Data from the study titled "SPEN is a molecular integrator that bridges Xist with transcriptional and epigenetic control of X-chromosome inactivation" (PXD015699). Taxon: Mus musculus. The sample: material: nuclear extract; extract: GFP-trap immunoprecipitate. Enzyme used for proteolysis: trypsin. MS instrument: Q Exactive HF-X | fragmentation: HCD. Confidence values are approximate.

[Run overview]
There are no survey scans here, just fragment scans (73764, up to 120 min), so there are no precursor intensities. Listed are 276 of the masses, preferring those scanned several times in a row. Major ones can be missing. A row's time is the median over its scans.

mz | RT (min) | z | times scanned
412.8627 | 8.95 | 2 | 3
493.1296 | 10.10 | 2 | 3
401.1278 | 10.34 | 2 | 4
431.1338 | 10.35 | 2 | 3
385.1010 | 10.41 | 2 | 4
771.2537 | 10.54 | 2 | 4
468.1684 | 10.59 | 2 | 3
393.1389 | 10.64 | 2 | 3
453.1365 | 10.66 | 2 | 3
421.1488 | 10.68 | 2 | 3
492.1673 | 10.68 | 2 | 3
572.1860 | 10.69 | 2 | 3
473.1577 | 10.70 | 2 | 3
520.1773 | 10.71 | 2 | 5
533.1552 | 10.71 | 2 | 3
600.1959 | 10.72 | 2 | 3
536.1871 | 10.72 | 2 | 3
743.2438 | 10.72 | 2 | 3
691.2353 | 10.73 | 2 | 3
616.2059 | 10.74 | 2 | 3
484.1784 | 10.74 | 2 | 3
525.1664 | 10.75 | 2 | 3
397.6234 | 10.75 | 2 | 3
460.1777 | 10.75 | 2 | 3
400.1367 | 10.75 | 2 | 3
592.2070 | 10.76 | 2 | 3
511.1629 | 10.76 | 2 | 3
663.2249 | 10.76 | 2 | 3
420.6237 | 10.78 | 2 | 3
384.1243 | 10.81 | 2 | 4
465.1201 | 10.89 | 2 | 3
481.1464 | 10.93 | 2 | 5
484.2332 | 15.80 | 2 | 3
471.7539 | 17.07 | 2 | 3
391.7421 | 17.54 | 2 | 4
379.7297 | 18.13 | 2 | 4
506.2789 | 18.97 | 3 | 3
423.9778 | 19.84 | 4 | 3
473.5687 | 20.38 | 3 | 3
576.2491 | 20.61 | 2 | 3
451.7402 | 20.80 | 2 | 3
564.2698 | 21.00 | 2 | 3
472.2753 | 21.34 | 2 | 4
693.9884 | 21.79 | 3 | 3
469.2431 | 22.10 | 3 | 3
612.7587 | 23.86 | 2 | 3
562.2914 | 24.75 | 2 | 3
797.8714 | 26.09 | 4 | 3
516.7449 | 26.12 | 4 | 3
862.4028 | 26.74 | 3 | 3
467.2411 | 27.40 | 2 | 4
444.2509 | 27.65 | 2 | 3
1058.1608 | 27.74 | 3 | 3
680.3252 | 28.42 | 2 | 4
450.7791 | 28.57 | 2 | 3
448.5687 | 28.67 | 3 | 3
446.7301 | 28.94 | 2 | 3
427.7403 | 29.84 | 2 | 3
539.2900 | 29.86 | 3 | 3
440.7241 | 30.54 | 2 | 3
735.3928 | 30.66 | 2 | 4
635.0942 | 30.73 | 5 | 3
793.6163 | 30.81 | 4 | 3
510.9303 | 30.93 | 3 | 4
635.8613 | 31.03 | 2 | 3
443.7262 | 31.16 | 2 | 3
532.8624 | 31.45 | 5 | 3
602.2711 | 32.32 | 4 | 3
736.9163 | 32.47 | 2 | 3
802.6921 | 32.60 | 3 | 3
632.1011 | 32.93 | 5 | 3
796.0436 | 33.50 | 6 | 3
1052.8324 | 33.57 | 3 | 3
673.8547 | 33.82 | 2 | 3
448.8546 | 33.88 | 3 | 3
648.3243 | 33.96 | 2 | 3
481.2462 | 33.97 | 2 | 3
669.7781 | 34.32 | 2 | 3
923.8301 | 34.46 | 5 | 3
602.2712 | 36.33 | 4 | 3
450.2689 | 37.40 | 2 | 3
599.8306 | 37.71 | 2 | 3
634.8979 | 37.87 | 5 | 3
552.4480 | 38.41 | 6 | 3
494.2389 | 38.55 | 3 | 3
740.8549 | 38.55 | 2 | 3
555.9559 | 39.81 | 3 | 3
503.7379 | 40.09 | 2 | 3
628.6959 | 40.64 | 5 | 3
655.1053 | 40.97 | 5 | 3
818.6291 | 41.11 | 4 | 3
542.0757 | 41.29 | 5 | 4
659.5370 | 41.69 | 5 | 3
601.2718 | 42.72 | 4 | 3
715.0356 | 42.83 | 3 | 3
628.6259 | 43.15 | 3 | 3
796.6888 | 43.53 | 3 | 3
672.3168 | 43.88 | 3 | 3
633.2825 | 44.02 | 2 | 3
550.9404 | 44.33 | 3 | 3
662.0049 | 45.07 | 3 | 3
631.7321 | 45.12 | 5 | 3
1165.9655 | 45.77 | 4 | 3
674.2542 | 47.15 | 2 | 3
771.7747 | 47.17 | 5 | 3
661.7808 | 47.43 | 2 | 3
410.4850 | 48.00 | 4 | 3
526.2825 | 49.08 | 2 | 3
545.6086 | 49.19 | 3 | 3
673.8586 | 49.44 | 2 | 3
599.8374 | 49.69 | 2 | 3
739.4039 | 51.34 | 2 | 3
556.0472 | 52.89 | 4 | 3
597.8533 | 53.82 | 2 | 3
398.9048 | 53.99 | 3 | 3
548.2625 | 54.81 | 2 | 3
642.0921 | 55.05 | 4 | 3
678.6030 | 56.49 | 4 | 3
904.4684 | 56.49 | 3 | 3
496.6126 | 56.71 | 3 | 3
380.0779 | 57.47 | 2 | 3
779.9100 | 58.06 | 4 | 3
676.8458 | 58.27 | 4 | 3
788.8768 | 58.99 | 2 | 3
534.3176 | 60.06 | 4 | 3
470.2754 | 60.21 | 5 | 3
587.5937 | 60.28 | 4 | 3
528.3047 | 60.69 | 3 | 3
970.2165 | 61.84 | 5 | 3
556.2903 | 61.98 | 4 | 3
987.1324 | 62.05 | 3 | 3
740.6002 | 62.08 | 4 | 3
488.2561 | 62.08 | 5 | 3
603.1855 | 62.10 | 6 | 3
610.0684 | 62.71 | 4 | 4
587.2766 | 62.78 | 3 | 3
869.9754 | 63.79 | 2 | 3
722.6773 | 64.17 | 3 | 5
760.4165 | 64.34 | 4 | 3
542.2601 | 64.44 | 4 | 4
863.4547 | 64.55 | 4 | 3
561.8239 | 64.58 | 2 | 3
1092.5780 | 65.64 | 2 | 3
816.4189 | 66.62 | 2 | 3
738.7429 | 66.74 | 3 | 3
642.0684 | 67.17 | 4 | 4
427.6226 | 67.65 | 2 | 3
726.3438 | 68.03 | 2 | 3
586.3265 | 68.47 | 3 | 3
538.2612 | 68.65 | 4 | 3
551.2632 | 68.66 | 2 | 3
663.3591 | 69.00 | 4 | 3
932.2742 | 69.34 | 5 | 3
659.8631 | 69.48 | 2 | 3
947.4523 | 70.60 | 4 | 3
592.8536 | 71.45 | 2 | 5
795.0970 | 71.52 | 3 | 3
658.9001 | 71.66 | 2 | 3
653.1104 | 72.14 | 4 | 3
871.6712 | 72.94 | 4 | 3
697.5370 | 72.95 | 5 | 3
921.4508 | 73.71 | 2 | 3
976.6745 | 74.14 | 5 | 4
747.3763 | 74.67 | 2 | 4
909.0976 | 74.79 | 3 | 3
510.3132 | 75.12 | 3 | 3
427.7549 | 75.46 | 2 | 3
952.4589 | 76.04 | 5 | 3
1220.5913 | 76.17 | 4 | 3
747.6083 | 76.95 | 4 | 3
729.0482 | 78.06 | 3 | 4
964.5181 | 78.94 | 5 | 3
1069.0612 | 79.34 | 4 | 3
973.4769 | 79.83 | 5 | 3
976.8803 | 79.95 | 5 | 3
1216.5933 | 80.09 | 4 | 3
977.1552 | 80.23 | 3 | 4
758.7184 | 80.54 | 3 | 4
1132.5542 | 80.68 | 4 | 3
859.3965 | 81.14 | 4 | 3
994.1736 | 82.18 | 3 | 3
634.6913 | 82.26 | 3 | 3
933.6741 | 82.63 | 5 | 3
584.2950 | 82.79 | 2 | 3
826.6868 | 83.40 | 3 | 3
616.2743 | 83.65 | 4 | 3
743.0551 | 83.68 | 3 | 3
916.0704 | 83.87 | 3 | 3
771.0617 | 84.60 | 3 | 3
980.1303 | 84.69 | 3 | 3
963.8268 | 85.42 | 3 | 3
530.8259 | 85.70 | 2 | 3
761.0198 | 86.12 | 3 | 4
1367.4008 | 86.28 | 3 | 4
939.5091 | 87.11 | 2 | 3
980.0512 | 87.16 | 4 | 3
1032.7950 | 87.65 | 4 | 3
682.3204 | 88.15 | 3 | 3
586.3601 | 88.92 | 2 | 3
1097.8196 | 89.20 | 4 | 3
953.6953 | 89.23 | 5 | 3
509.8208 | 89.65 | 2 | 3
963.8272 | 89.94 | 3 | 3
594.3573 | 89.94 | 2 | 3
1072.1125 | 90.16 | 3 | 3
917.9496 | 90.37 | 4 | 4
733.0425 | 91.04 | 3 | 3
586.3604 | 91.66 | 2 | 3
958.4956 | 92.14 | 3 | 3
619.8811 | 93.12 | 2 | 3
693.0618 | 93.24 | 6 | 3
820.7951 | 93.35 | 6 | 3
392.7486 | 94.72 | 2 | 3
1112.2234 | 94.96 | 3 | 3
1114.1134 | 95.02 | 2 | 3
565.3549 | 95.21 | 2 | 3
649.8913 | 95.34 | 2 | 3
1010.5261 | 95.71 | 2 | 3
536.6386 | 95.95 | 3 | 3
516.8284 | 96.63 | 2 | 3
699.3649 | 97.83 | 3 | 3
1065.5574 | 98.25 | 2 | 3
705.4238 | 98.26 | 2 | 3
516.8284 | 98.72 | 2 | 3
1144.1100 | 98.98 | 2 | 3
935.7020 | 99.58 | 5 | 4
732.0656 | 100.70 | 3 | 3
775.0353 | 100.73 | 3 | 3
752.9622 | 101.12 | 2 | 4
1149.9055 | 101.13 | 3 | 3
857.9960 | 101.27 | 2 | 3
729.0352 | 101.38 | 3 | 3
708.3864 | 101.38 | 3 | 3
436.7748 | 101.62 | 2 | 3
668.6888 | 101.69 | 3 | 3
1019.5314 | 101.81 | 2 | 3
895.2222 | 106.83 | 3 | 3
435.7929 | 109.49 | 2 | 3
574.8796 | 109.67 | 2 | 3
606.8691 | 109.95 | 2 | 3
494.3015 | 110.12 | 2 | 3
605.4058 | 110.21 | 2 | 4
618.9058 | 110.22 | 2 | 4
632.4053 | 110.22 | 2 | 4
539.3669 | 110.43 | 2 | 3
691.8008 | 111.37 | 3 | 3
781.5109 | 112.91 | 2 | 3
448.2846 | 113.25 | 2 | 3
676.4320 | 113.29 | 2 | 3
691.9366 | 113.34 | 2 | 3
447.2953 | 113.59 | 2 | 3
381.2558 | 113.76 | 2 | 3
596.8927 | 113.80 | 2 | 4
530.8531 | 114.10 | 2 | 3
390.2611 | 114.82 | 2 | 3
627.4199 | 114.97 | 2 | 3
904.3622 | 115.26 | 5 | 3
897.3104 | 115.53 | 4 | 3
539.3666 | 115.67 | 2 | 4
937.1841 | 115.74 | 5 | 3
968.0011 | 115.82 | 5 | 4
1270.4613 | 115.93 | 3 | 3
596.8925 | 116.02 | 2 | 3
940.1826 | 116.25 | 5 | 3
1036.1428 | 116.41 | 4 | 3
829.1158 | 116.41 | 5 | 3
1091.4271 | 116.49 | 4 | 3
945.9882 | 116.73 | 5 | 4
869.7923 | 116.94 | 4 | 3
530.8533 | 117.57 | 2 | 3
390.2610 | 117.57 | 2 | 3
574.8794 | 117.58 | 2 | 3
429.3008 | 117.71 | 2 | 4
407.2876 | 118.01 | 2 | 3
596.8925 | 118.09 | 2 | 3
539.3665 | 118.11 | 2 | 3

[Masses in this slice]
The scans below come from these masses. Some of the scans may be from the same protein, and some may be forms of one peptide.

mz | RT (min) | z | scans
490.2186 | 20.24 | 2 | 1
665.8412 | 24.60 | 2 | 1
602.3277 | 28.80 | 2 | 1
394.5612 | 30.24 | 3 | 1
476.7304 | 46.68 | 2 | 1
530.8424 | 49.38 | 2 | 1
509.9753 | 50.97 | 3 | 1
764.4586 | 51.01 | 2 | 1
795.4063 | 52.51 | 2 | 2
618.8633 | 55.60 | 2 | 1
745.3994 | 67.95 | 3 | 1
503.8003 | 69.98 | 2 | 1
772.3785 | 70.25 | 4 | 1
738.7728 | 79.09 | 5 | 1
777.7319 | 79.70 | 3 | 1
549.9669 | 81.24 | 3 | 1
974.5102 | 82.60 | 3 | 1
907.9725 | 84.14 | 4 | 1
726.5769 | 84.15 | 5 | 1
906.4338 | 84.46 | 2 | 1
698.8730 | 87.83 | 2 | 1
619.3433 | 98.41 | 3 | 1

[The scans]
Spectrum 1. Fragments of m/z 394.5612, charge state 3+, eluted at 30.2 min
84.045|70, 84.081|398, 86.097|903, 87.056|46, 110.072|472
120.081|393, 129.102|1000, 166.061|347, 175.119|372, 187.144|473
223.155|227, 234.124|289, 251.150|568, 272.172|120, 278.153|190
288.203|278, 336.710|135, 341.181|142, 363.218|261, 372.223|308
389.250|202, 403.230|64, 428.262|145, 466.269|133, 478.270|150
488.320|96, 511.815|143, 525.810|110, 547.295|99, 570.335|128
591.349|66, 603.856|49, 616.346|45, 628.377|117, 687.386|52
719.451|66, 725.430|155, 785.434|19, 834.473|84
Proposed peptides: {"LHPDKISIMK": 0.99}
From: Ubiquitin carboxyl-terminal hydrolase 48 (Usp48, Q3V0C5)
Annotated peaks: 84.08 [imm(K-NH3)] | 86.10 [imm(L/I)] | 110.07 [imm(H)] | 129.10 [y1-H2O+] | 223.16 [a2+] | 251.15 [b2+] | 278.15 [y2+] | 341.18 [int. PDK] | 466.27 [y8++] | 478.27 [y4+] | 591.35 [y5+] | 687.39 [b6-NH3+] | 719.45 [y6+] | 834.47 [y7+]

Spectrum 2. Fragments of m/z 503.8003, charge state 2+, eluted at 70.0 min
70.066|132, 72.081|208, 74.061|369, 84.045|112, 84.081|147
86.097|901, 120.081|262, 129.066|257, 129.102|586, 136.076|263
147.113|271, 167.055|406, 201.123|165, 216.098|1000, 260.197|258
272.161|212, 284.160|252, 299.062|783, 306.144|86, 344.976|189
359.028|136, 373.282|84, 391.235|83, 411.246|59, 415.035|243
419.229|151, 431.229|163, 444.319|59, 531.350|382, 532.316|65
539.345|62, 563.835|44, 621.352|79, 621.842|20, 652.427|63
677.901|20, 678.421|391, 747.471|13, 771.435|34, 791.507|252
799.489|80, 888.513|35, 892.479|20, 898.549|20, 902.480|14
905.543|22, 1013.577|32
Proposed peptides: {"TNLFSALIK": 0.99}
From: Tyrosine-protein kinase ABL1 (Abl1, P00520)
Annotated peaks: 74.06 [a1+] | 84.08 [imm(K-NH3)] | 86.10 [imm(L/I)] | 120.08 [imm(F)] | 129.10 [y1-H2O+] | 147.11 [y1+] | 216.10 [b2+] | 260.20 [y2+] | 272.16 [int. SAL] | 306.14 [int. FSA] | 373.28 [y3+] | 419.23 [int. LFSA] | 444.32 [y4+] | 531.35 [y5+] | 678.42 [y6+] | 791.51 [y7+] | 888.51 [y8-NH3+] | 905.54 [y8+]

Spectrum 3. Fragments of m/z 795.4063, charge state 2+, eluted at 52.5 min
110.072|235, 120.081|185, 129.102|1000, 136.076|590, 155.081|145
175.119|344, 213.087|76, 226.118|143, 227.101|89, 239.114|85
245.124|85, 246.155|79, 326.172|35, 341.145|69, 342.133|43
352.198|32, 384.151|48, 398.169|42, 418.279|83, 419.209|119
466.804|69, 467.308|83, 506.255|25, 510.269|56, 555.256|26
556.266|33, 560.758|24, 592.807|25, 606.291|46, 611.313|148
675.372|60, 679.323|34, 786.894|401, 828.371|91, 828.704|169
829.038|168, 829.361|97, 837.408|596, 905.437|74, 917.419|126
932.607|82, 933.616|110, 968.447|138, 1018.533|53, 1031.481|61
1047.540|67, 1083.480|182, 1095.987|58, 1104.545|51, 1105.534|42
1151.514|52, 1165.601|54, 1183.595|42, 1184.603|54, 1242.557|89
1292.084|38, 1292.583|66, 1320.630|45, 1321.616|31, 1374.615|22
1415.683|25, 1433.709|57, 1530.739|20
Proposed peptides: {"RISEYAANIFYSR": 0.99}
From: Ubiquitin carboxyl-terminal hydrolase 48 (Usp48, Q3V0C5)
Annotated peaks: 120.08 [imm(F)] | 136.08 [imm(Y)] | 175.12 [y1+] | 245.12 [y2-NH3+] | 398.17 [int. FYS] | 555.26 [y4-NH3+] | 786.89 [precursor-NH3++] | 905.44 [b8+] | 1018.53 [b9+] | 1104.55 [y9+] | 1165.60 [b10+] | 1320.63 [y11+] | 1415.68 [b12+] | 1433.71 [y12+]

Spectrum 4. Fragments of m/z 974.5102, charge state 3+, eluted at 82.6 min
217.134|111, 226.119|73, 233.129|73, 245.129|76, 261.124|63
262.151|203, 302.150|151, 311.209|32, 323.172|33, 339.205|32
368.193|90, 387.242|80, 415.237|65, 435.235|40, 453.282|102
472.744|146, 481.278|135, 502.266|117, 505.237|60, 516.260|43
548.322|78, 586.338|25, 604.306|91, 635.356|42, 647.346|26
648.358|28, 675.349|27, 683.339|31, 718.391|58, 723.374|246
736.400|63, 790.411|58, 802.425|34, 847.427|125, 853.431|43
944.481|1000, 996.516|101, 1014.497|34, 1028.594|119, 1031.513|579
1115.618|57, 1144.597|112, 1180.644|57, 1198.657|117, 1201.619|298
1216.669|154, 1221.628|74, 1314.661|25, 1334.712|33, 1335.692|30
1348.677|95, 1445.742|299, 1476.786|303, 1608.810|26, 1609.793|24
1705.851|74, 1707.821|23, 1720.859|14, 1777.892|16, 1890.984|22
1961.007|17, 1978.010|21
Proposed peptides: {"AAGPAIPSHLLSTPYPFGLSPGSVVQDSR": 0.99}
From: Genetic suppressor element 1 (Gse1, Q3U3C9)
Annotated peaks: 217.13 [int. PF-CO] | 226.12 [int. AGP] | 233.13 [int. PY-CO] | 245.13 [int. PF] | 261.12 [int. PY] | 262.15 [y2+] | 302.15 [int. PFG] | 339.21 [int. GPAI] | 368.19 [b5+] | 415.24 [int. PFGL] | 435.24 [int. IPSH] | 453.28 [a6+] | 472.74 [y9++] | 481.28 [b6+] | 502.27 [int. PFGLS] | 505.24 [y4+] | 516.26 [y10++] | 548.32 [int. PSHLL] | 604.31 [y5+] | 635.36 [int. PSHLLS] | 647.35 [b8-H2O+] | 648.36 [b14-H2O++] | 675.35 [int. PYPFGL] | 723.37 [y14++] | 790.41 [y7+] | 802.43 [b9+] | 847.43 [y8+] | 853.43 [y16++] | 944.48 [y9+] | 1028.59 [b11+] | 1031.51 [y10+] | 1115.62 [b12+] | 1144.60 [y11+] | 1198.66 [b13-H2O+] | 1201.62 [y12+] | 1216.67 [b13+] | 1348.68 [y13+] | 1445.74 [y14+] | 1476.79 [b15+] | 1608.81 [y15+] | 1705.85 [y16+]

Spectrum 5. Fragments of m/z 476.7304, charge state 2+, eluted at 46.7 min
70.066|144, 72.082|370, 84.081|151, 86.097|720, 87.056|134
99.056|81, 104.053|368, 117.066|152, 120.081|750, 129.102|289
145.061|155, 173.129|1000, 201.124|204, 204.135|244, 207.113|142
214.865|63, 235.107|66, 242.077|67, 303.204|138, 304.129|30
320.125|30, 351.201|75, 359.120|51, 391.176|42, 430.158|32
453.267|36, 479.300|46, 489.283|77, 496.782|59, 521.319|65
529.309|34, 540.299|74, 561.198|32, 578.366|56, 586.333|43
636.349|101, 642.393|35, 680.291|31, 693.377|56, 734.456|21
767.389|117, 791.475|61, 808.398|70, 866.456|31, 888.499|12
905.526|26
Proposed peptides: {"GSDGFWVGK": 0.99}
From: a variant or close relative of Ubiquitin carboxyl-terminal hydrolase 48 (Usp48, Q3V0C5)
Annotated peaks: 72.08 [imm(V)] | 84.08 [imm(K-NH3)] | 117.07 [a2+] | 120.08 [imm(F)] | 129.10 [y1-H2O+] | 145.06 [b2+] | 204.14 [y2+] | 242.08 [b3-H2O+] | 303.20 [y3+] | 320.13 [int. DGF] | 391.18 [int. GFW] | 489.28 [y4+] | 636.35 [y5+] | 693.38 [y6+] | 808.40 [y7+]
Probably co-isolated: MADNEVMDAFRK (3+, m/z 476.22): 521.32 [y4+] | 561.20 [b5+] | 767.39 [y6+] | 866.46 [y7+]

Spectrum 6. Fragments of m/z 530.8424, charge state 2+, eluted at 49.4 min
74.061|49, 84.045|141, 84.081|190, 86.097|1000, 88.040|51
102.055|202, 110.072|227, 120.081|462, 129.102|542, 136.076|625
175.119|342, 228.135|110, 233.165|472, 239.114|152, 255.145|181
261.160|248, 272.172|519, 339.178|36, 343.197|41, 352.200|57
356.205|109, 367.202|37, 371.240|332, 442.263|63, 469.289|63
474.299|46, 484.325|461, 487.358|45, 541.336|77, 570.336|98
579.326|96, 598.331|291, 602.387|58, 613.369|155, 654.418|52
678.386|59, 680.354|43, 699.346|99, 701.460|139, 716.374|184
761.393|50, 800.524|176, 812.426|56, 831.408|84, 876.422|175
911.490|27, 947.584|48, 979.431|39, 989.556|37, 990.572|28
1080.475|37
Proposed peptides: {"LFVVDKVIK": 0.99}
From: Ubiquitin carboxyl-terminal hydrolase 48 (Usp48, Q3V0C5)
Annotated peaks: 84.08 [imm(K-NH3)] | 86.10 [imm(L/I)] | 88.04 [imm(D)] | 120.08 [imm(F)] | 129.10 [y1-H2O+] | 233.17 [a2+] | 261.16 [b2+] | 343.20 [b6-NH3++] | 442.26 [int. VVDK] | 474.30 [y8++] | 487.36 [y4+] | 602.39 [y5+] | 701.46 [y6+] | 800.52 [y7+] | 947.58 [y8+]
Probably co-isolated: AQRIEYDCELVPR (3+, m/z 531.27): 175.12 [y1+] | 272.17 [y2+] | 356.21 [b3+] | 371.24 [y3+] | 469.29 [b4+] | 484.33 [y4+] | 598.33 [b5+] | 613.37 [y5+] | 716.37 [y6+] | 761.39 [b6+] | 831.41 [y7+] | 876.42 [b7+] | 979.43 [b8+]

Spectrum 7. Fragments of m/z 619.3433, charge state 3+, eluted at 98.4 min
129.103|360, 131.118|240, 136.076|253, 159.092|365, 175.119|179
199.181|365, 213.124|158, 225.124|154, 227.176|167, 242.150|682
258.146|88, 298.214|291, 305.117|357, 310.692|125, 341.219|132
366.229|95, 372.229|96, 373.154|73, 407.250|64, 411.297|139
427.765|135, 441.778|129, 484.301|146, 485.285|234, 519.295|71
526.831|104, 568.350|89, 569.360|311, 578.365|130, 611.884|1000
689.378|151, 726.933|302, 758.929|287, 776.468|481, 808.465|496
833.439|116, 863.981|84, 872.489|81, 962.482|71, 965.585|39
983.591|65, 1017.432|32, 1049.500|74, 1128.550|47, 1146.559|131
Proposed peptides: {"LIALIWPSEWQMIQK": 0.99}
From: a variant or close relative of Ubiquitin carboxyl-terminal hydrolase 48 (Usp48, Q3V0C5)
Annotated peaks: 129.10 [y1-H2O+] | 159.09 [imm(W)] | 199.18 [a2+] | 227.18 [b2+] | 258.15 [y2-NH3+] | 298.21 [b3+] | 411.30 [b4+] | 519.30 [y4+] | 833.44 [y6+] | 962.48 [y7+] | 1049.50 [y8+] | 1128.55 [y9-H2O+] | 1146.56 [y9+]

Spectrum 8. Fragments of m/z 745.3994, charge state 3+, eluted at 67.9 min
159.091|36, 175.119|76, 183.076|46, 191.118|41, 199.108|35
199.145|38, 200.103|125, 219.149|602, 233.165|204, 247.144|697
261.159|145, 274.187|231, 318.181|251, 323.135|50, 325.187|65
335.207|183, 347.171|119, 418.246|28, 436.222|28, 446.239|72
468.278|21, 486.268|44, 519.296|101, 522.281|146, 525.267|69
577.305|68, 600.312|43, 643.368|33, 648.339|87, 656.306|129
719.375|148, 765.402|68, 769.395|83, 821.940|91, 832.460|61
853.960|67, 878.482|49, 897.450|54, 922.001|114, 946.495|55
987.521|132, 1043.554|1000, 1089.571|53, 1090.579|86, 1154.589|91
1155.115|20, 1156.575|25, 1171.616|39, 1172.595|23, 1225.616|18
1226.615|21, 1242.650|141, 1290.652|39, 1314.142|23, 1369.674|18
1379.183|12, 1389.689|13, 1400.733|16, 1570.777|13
Proposed peptides: {"LFMSLLEDTLSKQKNPDVR": 0.99}
From: Ubiquitin carboxyl-terminal hydrolase 48 (Usp48, Q3V0C5)
Annotated peaks: 175.12 [y1+] | 233.17 [a2+] | 261.16 [b2+] | 274.19 [y2+] | 486.27 [y4+] | 600.31 [y5+] | 643.37 [y11++] | 765.40 [y13++] | 821.94 [y14++] | 878.48 [y15++] | 922.00 [y16++] | 987.52 [y17++] | 1400.73 [y12+]
Probably co-isolated: VFAQPNLAEMIQK (2+, m/z 744.90): 247.14 [b2+] | 318.18 [b3+] | 446.24 [b4+] | 519.30 [y4+] | 648.34 [y5+] | 719.38 [y6+] | 832.46 [y7+] | 1043.55 [y9+] | 1171.62 [y10+] | 1242.65 [y11+]

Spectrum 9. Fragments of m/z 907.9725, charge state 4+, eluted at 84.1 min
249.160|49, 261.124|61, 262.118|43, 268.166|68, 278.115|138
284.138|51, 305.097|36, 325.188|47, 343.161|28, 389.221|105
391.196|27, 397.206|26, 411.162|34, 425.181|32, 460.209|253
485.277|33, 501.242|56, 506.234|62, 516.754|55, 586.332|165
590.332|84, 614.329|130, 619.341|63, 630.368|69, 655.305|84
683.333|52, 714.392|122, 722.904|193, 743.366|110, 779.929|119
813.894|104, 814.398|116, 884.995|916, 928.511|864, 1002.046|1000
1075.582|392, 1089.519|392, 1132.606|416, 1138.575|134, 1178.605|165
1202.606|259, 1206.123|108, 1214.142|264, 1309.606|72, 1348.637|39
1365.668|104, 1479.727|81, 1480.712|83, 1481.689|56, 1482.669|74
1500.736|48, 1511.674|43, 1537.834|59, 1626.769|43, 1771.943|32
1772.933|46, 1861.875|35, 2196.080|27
Proposed peptides: {"GLPYKATENDIYNFFSPLNPVRVHIEIGPDGR": 0.90}
From: Heterogeneous nuclear ribonucleoprotein F (Hnrnpf, Q9Z2X1)
Annotated peaks: 261.12 [int. PY] | 262.12 [int. NF] | 268.17 [b3+] | 278.12 [int. YN] | 325.19 [int. PLN] | 343.16 [int. NDI] | 389.22 [int. PYK] | 391.20 [int. IYN] | 397.21 [int. EIGP] | 425.18 [int. YNF] | 501.24 [y5+] | 590.33 [y16+++] | 614.33 [y6+] | 619.34 [y17+++] | 630.37 [b6+] | 683.33 [b12++] | 714.39 [b7-NH3+] | 722.90 [y13++] | 743.37 [y7+] | 779.93 [y14++] | 813.89 [b14++] | 814.40 [b14++ M+1] | 885.00 [y16++] | 928.51 [y17++] | 1002.05 [y18++] | 1075.58 [y19++] | 1089.52 [b10+] | 1132.61 [y20++] | 1202.61 [b11+] | 1214.14 [y21++] | 1348.64 [b12-NH3+] | 1365.67 [b12+] | 1479.73 [b13+] | 1626.77 [b14+]

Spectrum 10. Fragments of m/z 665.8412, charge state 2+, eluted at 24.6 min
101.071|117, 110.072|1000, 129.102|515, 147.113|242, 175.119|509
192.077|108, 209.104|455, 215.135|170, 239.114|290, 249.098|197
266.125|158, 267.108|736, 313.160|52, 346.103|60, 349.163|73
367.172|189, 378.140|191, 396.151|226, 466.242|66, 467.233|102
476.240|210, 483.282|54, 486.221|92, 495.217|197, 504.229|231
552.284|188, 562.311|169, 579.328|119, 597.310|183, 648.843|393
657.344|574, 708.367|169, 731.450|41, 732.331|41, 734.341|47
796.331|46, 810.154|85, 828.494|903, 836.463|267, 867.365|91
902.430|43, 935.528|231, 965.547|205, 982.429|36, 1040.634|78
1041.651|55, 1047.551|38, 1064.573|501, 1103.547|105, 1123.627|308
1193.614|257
Proposed peptides: {"HEEVKELYQR": 0.99}
From: Ubiquitin carboxyl-terminal hydrolase 48 (Usp48, Q3V0C5)
Annotated peaks: 101.07 [imm(Q)] | 110.07 [imm(H)] | 175.12 [y1+] | 239.11 [a2+] | 249.10 [b2-H2O+] | 267.11 [b2+] | 378.14 [b3-H2O+] | 396.15 [b3+] | 466.24 [y3+] | 495.22 [b4+] | 579.33 [y4+] | 597.31 [y9++] | 708.37 [y5+] | 734.34 [b6-H2O+] | 836.46 [y6+] | 935.53 [y7+] | 1047.55 [y8-NH3+] | 1064.57 [y8+] | 1193.61 [y9+]
Probably co-isolated: AHGTHPAISTLAR (2+, m/z 666.36): 209.10 [b2+] | 266.13 [b3+] | 367.17 [b4+] | 504.23 [b5+] | 828.49 [y8+] | 965.55 [y9+] | 1123.63 [y11+]

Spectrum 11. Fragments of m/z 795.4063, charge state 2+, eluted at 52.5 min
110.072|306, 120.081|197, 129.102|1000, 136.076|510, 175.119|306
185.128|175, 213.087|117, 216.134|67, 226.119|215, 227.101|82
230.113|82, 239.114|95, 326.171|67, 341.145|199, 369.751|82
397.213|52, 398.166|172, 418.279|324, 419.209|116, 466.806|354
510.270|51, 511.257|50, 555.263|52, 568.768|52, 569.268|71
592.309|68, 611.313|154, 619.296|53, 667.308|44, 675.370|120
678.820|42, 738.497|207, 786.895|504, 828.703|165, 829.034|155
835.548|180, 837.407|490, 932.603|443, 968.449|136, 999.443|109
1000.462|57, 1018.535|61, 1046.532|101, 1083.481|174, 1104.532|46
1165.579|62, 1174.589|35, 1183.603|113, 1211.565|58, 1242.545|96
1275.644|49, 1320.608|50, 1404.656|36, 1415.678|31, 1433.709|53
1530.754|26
Same precursor as scan 3 and at about the same time. Recurring here: scan 3's b9+, b10+, b12+, y1+, y9+, y11+ and y12+.
Proposed peptides: {"RISEYAANIFYSR": 0.98}
From: Ubiquitin carboxyl-terminal hydrolase 48 (Usp48, Q3V0C5)
Annotated peaks: 120.08 [imm(F)] | 136.08 [imm(Y)] | 175.12 [y1+] | 398.17 [int. FYS] | 555.26 [y4-NH3+] | 786.90 [precursor-NH3++] | 1018.54 [b9+] | 1104.53 [y9+] | 1165.58 [b10+] | 1320.61 [y11+] | 1415.68 [b12+] | 1433.71 [y12+]

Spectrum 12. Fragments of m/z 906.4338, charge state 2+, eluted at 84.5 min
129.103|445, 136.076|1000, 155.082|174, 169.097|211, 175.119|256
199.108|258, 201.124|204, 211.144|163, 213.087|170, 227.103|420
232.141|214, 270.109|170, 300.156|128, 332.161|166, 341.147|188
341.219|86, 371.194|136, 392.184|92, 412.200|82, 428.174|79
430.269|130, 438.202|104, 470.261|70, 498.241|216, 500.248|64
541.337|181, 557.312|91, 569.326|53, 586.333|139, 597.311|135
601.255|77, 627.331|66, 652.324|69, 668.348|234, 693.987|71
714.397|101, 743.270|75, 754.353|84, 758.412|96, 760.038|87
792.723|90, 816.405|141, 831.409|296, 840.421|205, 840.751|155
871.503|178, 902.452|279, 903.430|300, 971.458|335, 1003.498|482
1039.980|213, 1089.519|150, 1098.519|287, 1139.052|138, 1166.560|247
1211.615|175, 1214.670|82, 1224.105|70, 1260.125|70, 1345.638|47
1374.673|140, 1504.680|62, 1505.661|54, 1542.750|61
Proposed peptides: {"GPDPAYIYDEFLQQR": 0.90}
From: Genetic suppressor element 1 (Gse1, Q3U3C9)
Annotated peaks: 136.08 [imm(Y)] | 155.08 [b2+] | 175.12 [y1+] | 270.11 [b3+] | 332.16 [int. PAY] | 392.18 [int. IYD] | 438.20 [b5+] | 597.31 [y9-H2O++] | 601.26 [b6+] | 1098.52 [y8+] | 1211.62 [y9+] | 1374.67 [y10+] | 1542.75 [y12+]

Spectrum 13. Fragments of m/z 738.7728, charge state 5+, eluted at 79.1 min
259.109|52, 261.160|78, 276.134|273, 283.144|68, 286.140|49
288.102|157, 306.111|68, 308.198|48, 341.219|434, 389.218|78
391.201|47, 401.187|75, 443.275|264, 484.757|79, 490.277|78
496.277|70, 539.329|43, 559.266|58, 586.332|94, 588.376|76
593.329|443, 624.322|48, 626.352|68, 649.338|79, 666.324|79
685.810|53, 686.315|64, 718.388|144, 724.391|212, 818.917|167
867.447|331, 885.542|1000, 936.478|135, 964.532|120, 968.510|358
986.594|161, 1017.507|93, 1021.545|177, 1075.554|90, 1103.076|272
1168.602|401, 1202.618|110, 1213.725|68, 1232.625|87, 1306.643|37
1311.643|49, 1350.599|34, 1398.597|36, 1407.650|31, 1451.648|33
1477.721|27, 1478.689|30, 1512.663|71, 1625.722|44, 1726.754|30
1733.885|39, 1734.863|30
Proposed peptides: {"MSSLPPLGLDPATAAAYYHPSYLAPHPFPHPAFR": 0.90}
From: Genetic suppressor element 1 (Gse1, Q3U3C9)
Annotated peaks: 286.14 [int. GLD] | 288.10 [b3-H2O+] | 306.11 [b3+] | 308.20 [int. LPP] | 401.19 [b4-H2O+] | 484.76 [y8++] | 490.28 [y4+] | 496.28 [int. PLGLD] | 593.33 [int. PPLGLD] | 624.32 [y16+++] | 724.39 [y6+] | 818.92 [y14++] | 867.45 [y15++] | 968.51 [y8+] | 1017.51 [y17++] | 1202.62 [y10+] | 1733.89 [y15+]

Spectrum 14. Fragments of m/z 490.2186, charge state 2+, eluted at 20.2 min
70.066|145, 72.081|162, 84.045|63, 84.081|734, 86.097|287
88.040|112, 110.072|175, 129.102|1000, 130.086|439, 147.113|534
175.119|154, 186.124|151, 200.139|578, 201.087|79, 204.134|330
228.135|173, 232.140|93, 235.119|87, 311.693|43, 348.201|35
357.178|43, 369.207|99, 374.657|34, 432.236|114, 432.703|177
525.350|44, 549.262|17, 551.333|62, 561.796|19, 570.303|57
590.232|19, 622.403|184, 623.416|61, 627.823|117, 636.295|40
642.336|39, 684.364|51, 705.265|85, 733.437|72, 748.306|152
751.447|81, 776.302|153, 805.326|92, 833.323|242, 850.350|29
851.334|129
Proposed peptides: unidentified

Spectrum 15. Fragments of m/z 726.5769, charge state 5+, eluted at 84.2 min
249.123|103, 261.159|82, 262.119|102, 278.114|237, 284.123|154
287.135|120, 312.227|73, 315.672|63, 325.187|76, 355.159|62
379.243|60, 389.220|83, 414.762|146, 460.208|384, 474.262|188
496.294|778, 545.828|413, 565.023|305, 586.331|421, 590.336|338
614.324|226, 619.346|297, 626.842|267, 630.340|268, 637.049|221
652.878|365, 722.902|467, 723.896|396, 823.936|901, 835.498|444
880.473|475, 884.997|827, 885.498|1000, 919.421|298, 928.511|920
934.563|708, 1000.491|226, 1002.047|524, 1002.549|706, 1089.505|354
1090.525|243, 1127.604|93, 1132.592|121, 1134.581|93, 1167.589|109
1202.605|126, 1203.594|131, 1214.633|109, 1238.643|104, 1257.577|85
Same neutral mass as scan 9, in a different charge state and at about the same time. The peaks in common include that scan's y6+, y13++, y16++, y16+++, y17++, y17+++, y18++ and y20++.
Proposed peptides: {"GLPYKATENDIYNFFSPLNPVRVHIEIGPDGR": 0.90}
From: Heterogeneous nuclear ribonucleoprotein F (Hnrnpf, Q9Z2X1)
Annotated peaks: 325.19 [int. PLN] | 389.22 [int. PYK] | 590.34 [y16+++] | 614.32 [y6+] | 619.35 [y17+++] | 722.90 [y13++] | 885.00 [y16++] | 885.50 [y16++ M+1] | 928.51 [y17++] | 1000.49 [y26+++] | 1002.05 [y18++] | 1002.55 [y18++ M+1] | 1089.51 [b10+] | 1132.59 [y20++] | 1202.61 [b11+]

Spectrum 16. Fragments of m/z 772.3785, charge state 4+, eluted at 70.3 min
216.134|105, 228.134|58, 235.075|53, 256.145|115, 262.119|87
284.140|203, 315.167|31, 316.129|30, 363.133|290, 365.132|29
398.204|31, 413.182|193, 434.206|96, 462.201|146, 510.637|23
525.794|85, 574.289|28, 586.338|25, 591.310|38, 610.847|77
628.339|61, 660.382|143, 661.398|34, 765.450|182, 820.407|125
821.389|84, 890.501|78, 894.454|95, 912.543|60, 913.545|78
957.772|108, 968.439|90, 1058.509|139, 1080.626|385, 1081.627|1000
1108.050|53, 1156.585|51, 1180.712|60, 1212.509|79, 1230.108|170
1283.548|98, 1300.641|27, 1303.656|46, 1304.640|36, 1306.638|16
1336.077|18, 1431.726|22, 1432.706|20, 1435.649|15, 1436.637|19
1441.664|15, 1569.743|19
Proposed peptides: {"SKPWEPFVAEEFAHQFHESVLQSTQK": 0.90}
From: Genetic suppressor element 1 (Gse1, Q3U3C9)
Annotated peaks: 216.13 [b2+] | 574.29 [y5-NH3+] | 591.31 [y5+] | 820.41 [y14++] | 890.50 [y8+] | 1058.51 [y18++] | 1108.05 [y19++] | 1156.59 [y10+] | 1230.11 [y21++] | 1300.64 [b11+] | 1303.66 [y11+] | 1431.73 [y12+]

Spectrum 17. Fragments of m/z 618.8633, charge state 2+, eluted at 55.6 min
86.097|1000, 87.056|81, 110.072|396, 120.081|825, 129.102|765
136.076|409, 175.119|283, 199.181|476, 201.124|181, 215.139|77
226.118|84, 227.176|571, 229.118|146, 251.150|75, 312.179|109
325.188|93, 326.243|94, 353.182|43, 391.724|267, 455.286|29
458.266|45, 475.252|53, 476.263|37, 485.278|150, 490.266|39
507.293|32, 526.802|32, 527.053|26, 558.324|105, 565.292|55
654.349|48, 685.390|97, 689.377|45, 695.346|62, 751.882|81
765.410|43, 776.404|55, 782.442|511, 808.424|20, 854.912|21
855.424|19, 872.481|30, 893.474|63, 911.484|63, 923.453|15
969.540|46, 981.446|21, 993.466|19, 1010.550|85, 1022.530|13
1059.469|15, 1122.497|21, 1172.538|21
Proposed peptides: {"LLVEPPLAQEK": 0.99}
From: Genetic suppressor element 1 (Gse1, Q3U3C9)
Annotated peaks: 86.10 [imm(L/I)] | 129.10 [y1-H2O+] | 199.18 [a2+] | 201.12 [int. VE-CO] | 227.18 [b2+] | 229.12 [int. VE] | 326.24 [b3+] | 391.72 [y7++] | 455.29 [b4+] | 475.25 [y4+] | 507.29 [int. PPLAQ] | 685.39 [y6+] | 765.41 [y7-NH3+] | 782.44 [y7+] | 893.47 [y8-H2O+] | 911.48 [y8+] | 1010.55 [y9+]

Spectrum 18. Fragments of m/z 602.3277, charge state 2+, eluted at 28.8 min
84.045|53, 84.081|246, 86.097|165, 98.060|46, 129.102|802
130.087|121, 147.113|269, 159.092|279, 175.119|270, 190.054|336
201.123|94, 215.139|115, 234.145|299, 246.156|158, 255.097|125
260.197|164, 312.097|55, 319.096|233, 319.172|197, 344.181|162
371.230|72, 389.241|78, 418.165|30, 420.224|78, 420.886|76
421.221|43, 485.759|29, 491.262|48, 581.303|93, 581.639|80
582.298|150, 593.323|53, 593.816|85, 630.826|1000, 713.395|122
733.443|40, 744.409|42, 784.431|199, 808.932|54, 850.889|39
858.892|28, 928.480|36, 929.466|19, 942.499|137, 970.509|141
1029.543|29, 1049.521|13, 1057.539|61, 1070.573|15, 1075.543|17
Proposed peptides: {"RLVSQEAWSK": 0.90}
From: Ubiquitin carboxyl-terminal hydrolase 48 (Usp48, Q3V0C5)
Annotated peaks: 84.05 [imm(E-H2O)] | 84.08 [imm(K-NH3)] | 86.10 [imm(L/I)] | 129.10 [y1-H2O+] | 130.09 [y1-NH3+] | 147.11 [y1+] | 159.09 [imm(W)] | 234.15 [y2+] | 420.22 [y3+] | 485.76 [b8++] | 491.26 [y4+] | 593.32 [precursor-H2O++] | 593.82 [precursor-NH3++] | 713.40 [b6+] | 784.43 [b7+] | 970.51 [b8+] | 1029.54 [y9-H2O+] | 1057.54 [b9+]

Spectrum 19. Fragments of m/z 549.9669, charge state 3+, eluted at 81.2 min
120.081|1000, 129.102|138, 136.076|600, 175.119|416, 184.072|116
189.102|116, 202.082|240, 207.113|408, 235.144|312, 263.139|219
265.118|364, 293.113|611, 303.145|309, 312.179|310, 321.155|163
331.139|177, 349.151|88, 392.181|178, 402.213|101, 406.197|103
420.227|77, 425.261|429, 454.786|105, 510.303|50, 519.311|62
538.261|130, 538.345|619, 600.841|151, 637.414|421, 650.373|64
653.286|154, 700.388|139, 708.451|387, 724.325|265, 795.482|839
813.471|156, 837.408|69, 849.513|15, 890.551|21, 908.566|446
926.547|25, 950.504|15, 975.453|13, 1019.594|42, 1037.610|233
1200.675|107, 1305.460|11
Proposed peptides: {"GGSFVYELSAVLIHR": 0.99}
From: Ubiquitin carboxyl-terminal hydrolase 48 (Usp48, Q3V0C5)
Annotated peaks: 120.08 [imm(F)] | 136.08 [imm(Y)] | 175.12 [y1+] | 184.07 [b3-H2O+] | 202.08 [b3+] | 235.14 [int. VY-CO] | 263.14 [int. VY] | 265.12 [int. YE-CO] | 293.11 [int. YE] | 312.18 [y2+] | 321.16 [a4+] | 331.14 [b4-H2O+] | 349.15 [b4+] | 392.18 [int. VYE] | 406.20 [int. YEL] | 425.26 [y3+] | 454.79 [y8++] | 510.30 [y9-H2O++] | 519.31 [y9++] | 538.35 [y4+] | 600.84 [y10++] | 637.41 [y5+] | 650.37 [y11++] | 708.45 [y6+] | 795.48 [y7+] | 890.55 [y8-H2O+] | 908.57 [y8+] | 1019.59 [y9-H2O+] | 1037.61 [y9+] | 1200.68 [y10+]

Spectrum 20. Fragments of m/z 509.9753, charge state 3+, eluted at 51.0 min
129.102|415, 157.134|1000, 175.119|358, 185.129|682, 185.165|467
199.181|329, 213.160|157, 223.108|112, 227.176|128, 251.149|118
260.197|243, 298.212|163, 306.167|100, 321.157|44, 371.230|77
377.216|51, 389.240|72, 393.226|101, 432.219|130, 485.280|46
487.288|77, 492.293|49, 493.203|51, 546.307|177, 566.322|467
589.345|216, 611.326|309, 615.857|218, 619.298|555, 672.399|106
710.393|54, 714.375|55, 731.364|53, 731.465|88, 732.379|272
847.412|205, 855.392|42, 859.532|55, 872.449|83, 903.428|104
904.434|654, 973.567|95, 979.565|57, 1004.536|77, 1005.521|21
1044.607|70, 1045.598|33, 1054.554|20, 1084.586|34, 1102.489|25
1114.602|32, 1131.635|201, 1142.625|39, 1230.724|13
Proposed peptides: {"ALLVSANQTLKELK": 0.99}
From: Ubiquitin carboxyl-terminal hydrolase 48 (Usp48, Q3V0C5)
Annotated peaks: 129.10 [y1-H2O+] | 157.13 [a2+] | 185.13 [b2+] | 260.20 [y2+] | 298.21 [b3+] | 371.23 [y3-H2O+] | 389.24 [y3+] | 487.29 [y8++] | 566.32 [y10++] | 615.86 [y11++] | 672.40 [y12++] | 731.47 [y6+] | 859.53 [y7+] | 973.57 [y8+] | 1044.61 [y9+] | 1114.60 [y10-NH3+] | 1131.64 [y10+]
Probably co-isolated: LLMSDAQHYGVIVPHTTR (4+, m/z 510.27): 175.12 [y1+] | 227.18 [b2+] | 377.22 [y3+] | 611.33 [y5+] | 710.39 [y6+] | 979.57 [y9+]

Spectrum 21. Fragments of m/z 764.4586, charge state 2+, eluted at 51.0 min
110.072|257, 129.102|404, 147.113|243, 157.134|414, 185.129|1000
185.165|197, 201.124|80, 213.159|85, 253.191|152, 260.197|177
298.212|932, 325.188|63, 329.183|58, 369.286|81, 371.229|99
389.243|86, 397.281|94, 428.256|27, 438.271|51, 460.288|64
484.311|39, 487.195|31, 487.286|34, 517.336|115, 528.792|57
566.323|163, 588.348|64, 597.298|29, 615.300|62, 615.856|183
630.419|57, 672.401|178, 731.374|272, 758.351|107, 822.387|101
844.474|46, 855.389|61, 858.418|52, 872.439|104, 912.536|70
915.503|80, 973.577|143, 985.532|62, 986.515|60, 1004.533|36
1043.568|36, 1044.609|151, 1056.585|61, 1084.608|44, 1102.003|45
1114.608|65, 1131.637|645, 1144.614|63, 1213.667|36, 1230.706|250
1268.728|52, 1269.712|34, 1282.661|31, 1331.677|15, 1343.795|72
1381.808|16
Same neutral mass as scan 20, at another charge and at about the same time. Recurring here: that scan's y3+, y8+, y8++, y9+, y10+, y10++, y11++ and y12++.
Proposed peptides: {"ALLVSANQTLKELK": 0.99}
From: Ubiquitin carboxyl-terminal hydrolase 48 (Usp48, Q3V0C5)
Annotated peaks: 129.10 [y1-H2O+] | 147.11 [y1+] | 157.13 [a2+] | 185.13 [b2+] | 185.17 [int. LV-CO] | 213.16 [int. LV] | 260.20 [y2+] | 298.21 [b3+] | 369.29 [a4+] | 371.23 [y3-H2O+] | 389.24 [y3+] | 397.28 [b4+] | 484.31 [b5+] | 487.29 [y8++] | 517.34 [y4+] | 566.32 [y10++] | 615.86 [y11++] | 630.42 [y5+] | 672.40 [y12++] | 973.58 [y8+] | 1044.61 [y9+] | 1114.61 [y10-NH3+] | 1131.64 [y10+] | 1230.71 [y11+] | 1268.73 [b12+] | 1343.80 [y12+] | 1381.81 [b13+]

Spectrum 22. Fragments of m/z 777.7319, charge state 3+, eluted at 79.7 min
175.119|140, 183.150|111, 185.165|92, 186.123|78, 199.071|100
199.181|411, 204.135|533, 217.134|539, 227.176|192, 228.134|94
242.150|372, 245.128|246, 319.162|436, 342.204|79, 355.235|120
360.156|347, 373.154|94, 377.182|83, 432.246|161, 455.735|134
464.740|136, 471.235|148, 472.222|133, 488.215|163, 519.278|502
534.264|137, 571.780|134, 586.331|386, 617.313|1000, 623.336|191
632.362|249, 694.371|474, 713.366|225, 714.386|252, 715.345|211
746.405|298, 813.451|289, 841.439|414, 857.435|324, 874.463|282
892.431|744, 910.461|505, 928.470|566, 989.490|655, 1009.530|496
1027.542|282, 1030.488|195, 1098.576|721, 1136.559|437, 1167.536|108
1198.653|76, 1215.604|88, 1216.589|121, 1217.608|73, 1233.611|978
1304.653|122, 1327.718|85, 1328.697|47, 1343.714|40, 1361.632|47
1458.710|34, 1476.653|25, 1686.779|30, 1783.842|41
Proposed peptides: {"IQIMHAFSVAPFDQNLSIDGK": 0.99}
From: Ubiquitin carboxyl-terminal hydrolase 48 (Usp48, Q3V0C5)
Annotated peaks: 186.12 [y2-H2O+] | 204.14 [y2+] | 217.13 [int. PF-CO] | 228.13 [int. NL] | 242.15 [b2+] | 245.13 [int. PF] | 319.16 [y3+] | 355.24 [b3+] | 360.16 [int. PFD] | 432.25 [y4+] | 455.74 [b8-H2O++] | 464.74 [b8++] | 488.22 [int. PFDQ] | 519.28 [y5+] | 617.31 [y11++] | 623.34 [b5+] | 632.36 [y6+] | 694.37 [b6+] | 715.35 [int. PFDQNL] | 746.41 [y7+] | 841.44 [b7+] | 857.44 [y8-NH3+] | 874.46 [y8+] | 910.46 [b8-H2O+] | 928.47 [b8+] | 989.49 [y9+] | 1009.53 [b9-H2O+] | 1027.54 [b9+] | 1098.58 [b10+] | 1136.56 [y10+] | 1215.60 [y11-H2O+] | 1216.59 [y11-NH3+] | 1233.61 [y11+] | 1304.65 [y12+]

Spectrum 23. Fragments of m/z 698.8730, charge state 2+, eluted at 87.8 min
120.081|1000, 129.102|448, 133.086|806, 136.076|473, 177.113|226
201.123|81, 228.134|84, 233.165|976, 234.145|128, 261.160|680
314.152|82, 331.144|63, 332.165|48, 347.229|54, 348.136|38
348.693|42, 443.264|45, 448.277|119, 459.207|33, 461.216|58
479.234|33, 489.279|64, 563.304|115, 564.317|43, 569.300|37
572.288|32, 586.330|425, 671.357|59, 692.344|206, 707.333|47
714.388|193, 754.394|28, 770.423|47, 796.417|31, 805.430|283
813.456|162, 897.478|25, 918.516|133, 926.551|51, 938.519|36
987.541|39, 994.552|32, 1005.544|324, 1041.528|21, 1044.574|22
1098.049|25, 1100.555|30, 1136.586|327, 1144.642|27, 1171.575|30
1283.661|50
Proposed peptides: {"LFMSLLEDTLSK": 0.99}
From: Ubiquitin carboxyl-terminal hydrolase 48 (Usp48, Q3V0C5)
Annotated peaks: 120.08 [imm(F)] | 129.10 [y1-H2O+] | 201.12 [int. SL] | 233.17 [a2+] | 234.15 [y2+] | 261.16 [b2+] | 314.15 [int. MSL-H2O] | 332.17 [int. MSL] | 347.23 [y3+] | 448.28 [y4+] | 459.21 [int. LEDT] | 461.22 [b4-H2O+] | 479.23 [b4+] | 563.30 [y5+] | 692.34 [y6+] | 805.43 [y7+] | 918.52 [y8+] | 987.54 [y9-H2O+] | 1005.54 [y9+] | 1136.59 [y10+] | 1283.66 [y11+]

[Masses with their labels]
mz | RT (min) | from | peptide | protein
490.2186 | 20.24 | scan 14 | unassigned | -
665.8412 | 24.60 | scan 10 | HEEVKELYQR | Usp48
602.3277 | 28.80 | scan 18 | RLVSQEAWSK | Usp48
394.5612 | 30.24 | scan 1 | LHPDKISIMK | Usp48
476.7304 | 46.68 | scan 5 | GSDGFWVGK | a variant or close relative of Usp48
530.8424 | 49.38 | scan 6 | LFVVDKVIK | Usp48
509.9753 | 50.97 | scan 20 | ALLVSANQTLKELK | Usp48
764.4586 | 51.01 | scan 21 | ALLVSANQTLKELK | Usp48
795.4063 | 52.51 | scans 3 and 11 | RISEYAANIFYSR | Usp48
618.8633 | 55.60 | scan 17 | LLVEPPLAQEK | Gse1
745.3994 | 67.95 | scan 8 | LFMSLLEDTLSKQKNPDVR | Usp48
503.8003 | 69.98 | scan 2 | TNLFSALIK | Abl1
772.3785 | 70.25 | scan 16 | SKPWEPFVAEEFAHQFHESVLQSTQK | Gse1
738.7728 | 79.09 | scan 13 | MSSLPPLGLDPATAAAYYHPSYLAPHPFPHPAFR | Gse1
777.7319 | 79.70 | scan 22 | IQIMHAFSVAPFDQNLSIDGK | Usp48
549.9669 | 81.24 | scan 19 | GGSFVYELSAVLIHR | Usp48
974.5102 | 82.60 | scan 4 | AAGPAIPSHLLSTPYPFGLSPGSVVQDSR | Gse1
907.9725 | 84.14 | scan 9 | GLPYKATENDIYNFFSPLNPVRVHIEIGPDGR | Hnrnpf
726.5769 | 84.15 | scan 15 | GLPYKATENDIYNFFSPLNPVRVHIEIGPDGR | Hnrnpf
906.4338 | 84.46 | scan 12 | GPDPAYIYDEFLQQR | Gse1
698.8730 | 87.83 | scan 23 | LFMSLLEDTLSK | Usp48
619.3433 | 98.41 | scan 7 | LIALIWPSEWQMIQK | a variant or close relative of Usp48

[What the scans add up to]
- Scans 1, 3, 5, 6, 7, 8, 10, 11, 18, 19, 20, 21, 22 and 23: 12 peptides of Ubiquitin carboxyl-terminal hydrolase 48 (Usp48, Q3V0C5) or of its close relatives.
- Scans 4, 12, 13, 16 and 17: 5 peptides of Genetic suppressor element 1 (Gse1, Q3U3C9). These scans cover residues 156-195, 233-266, 719-733 and 1010-1035 of its 1213 residues.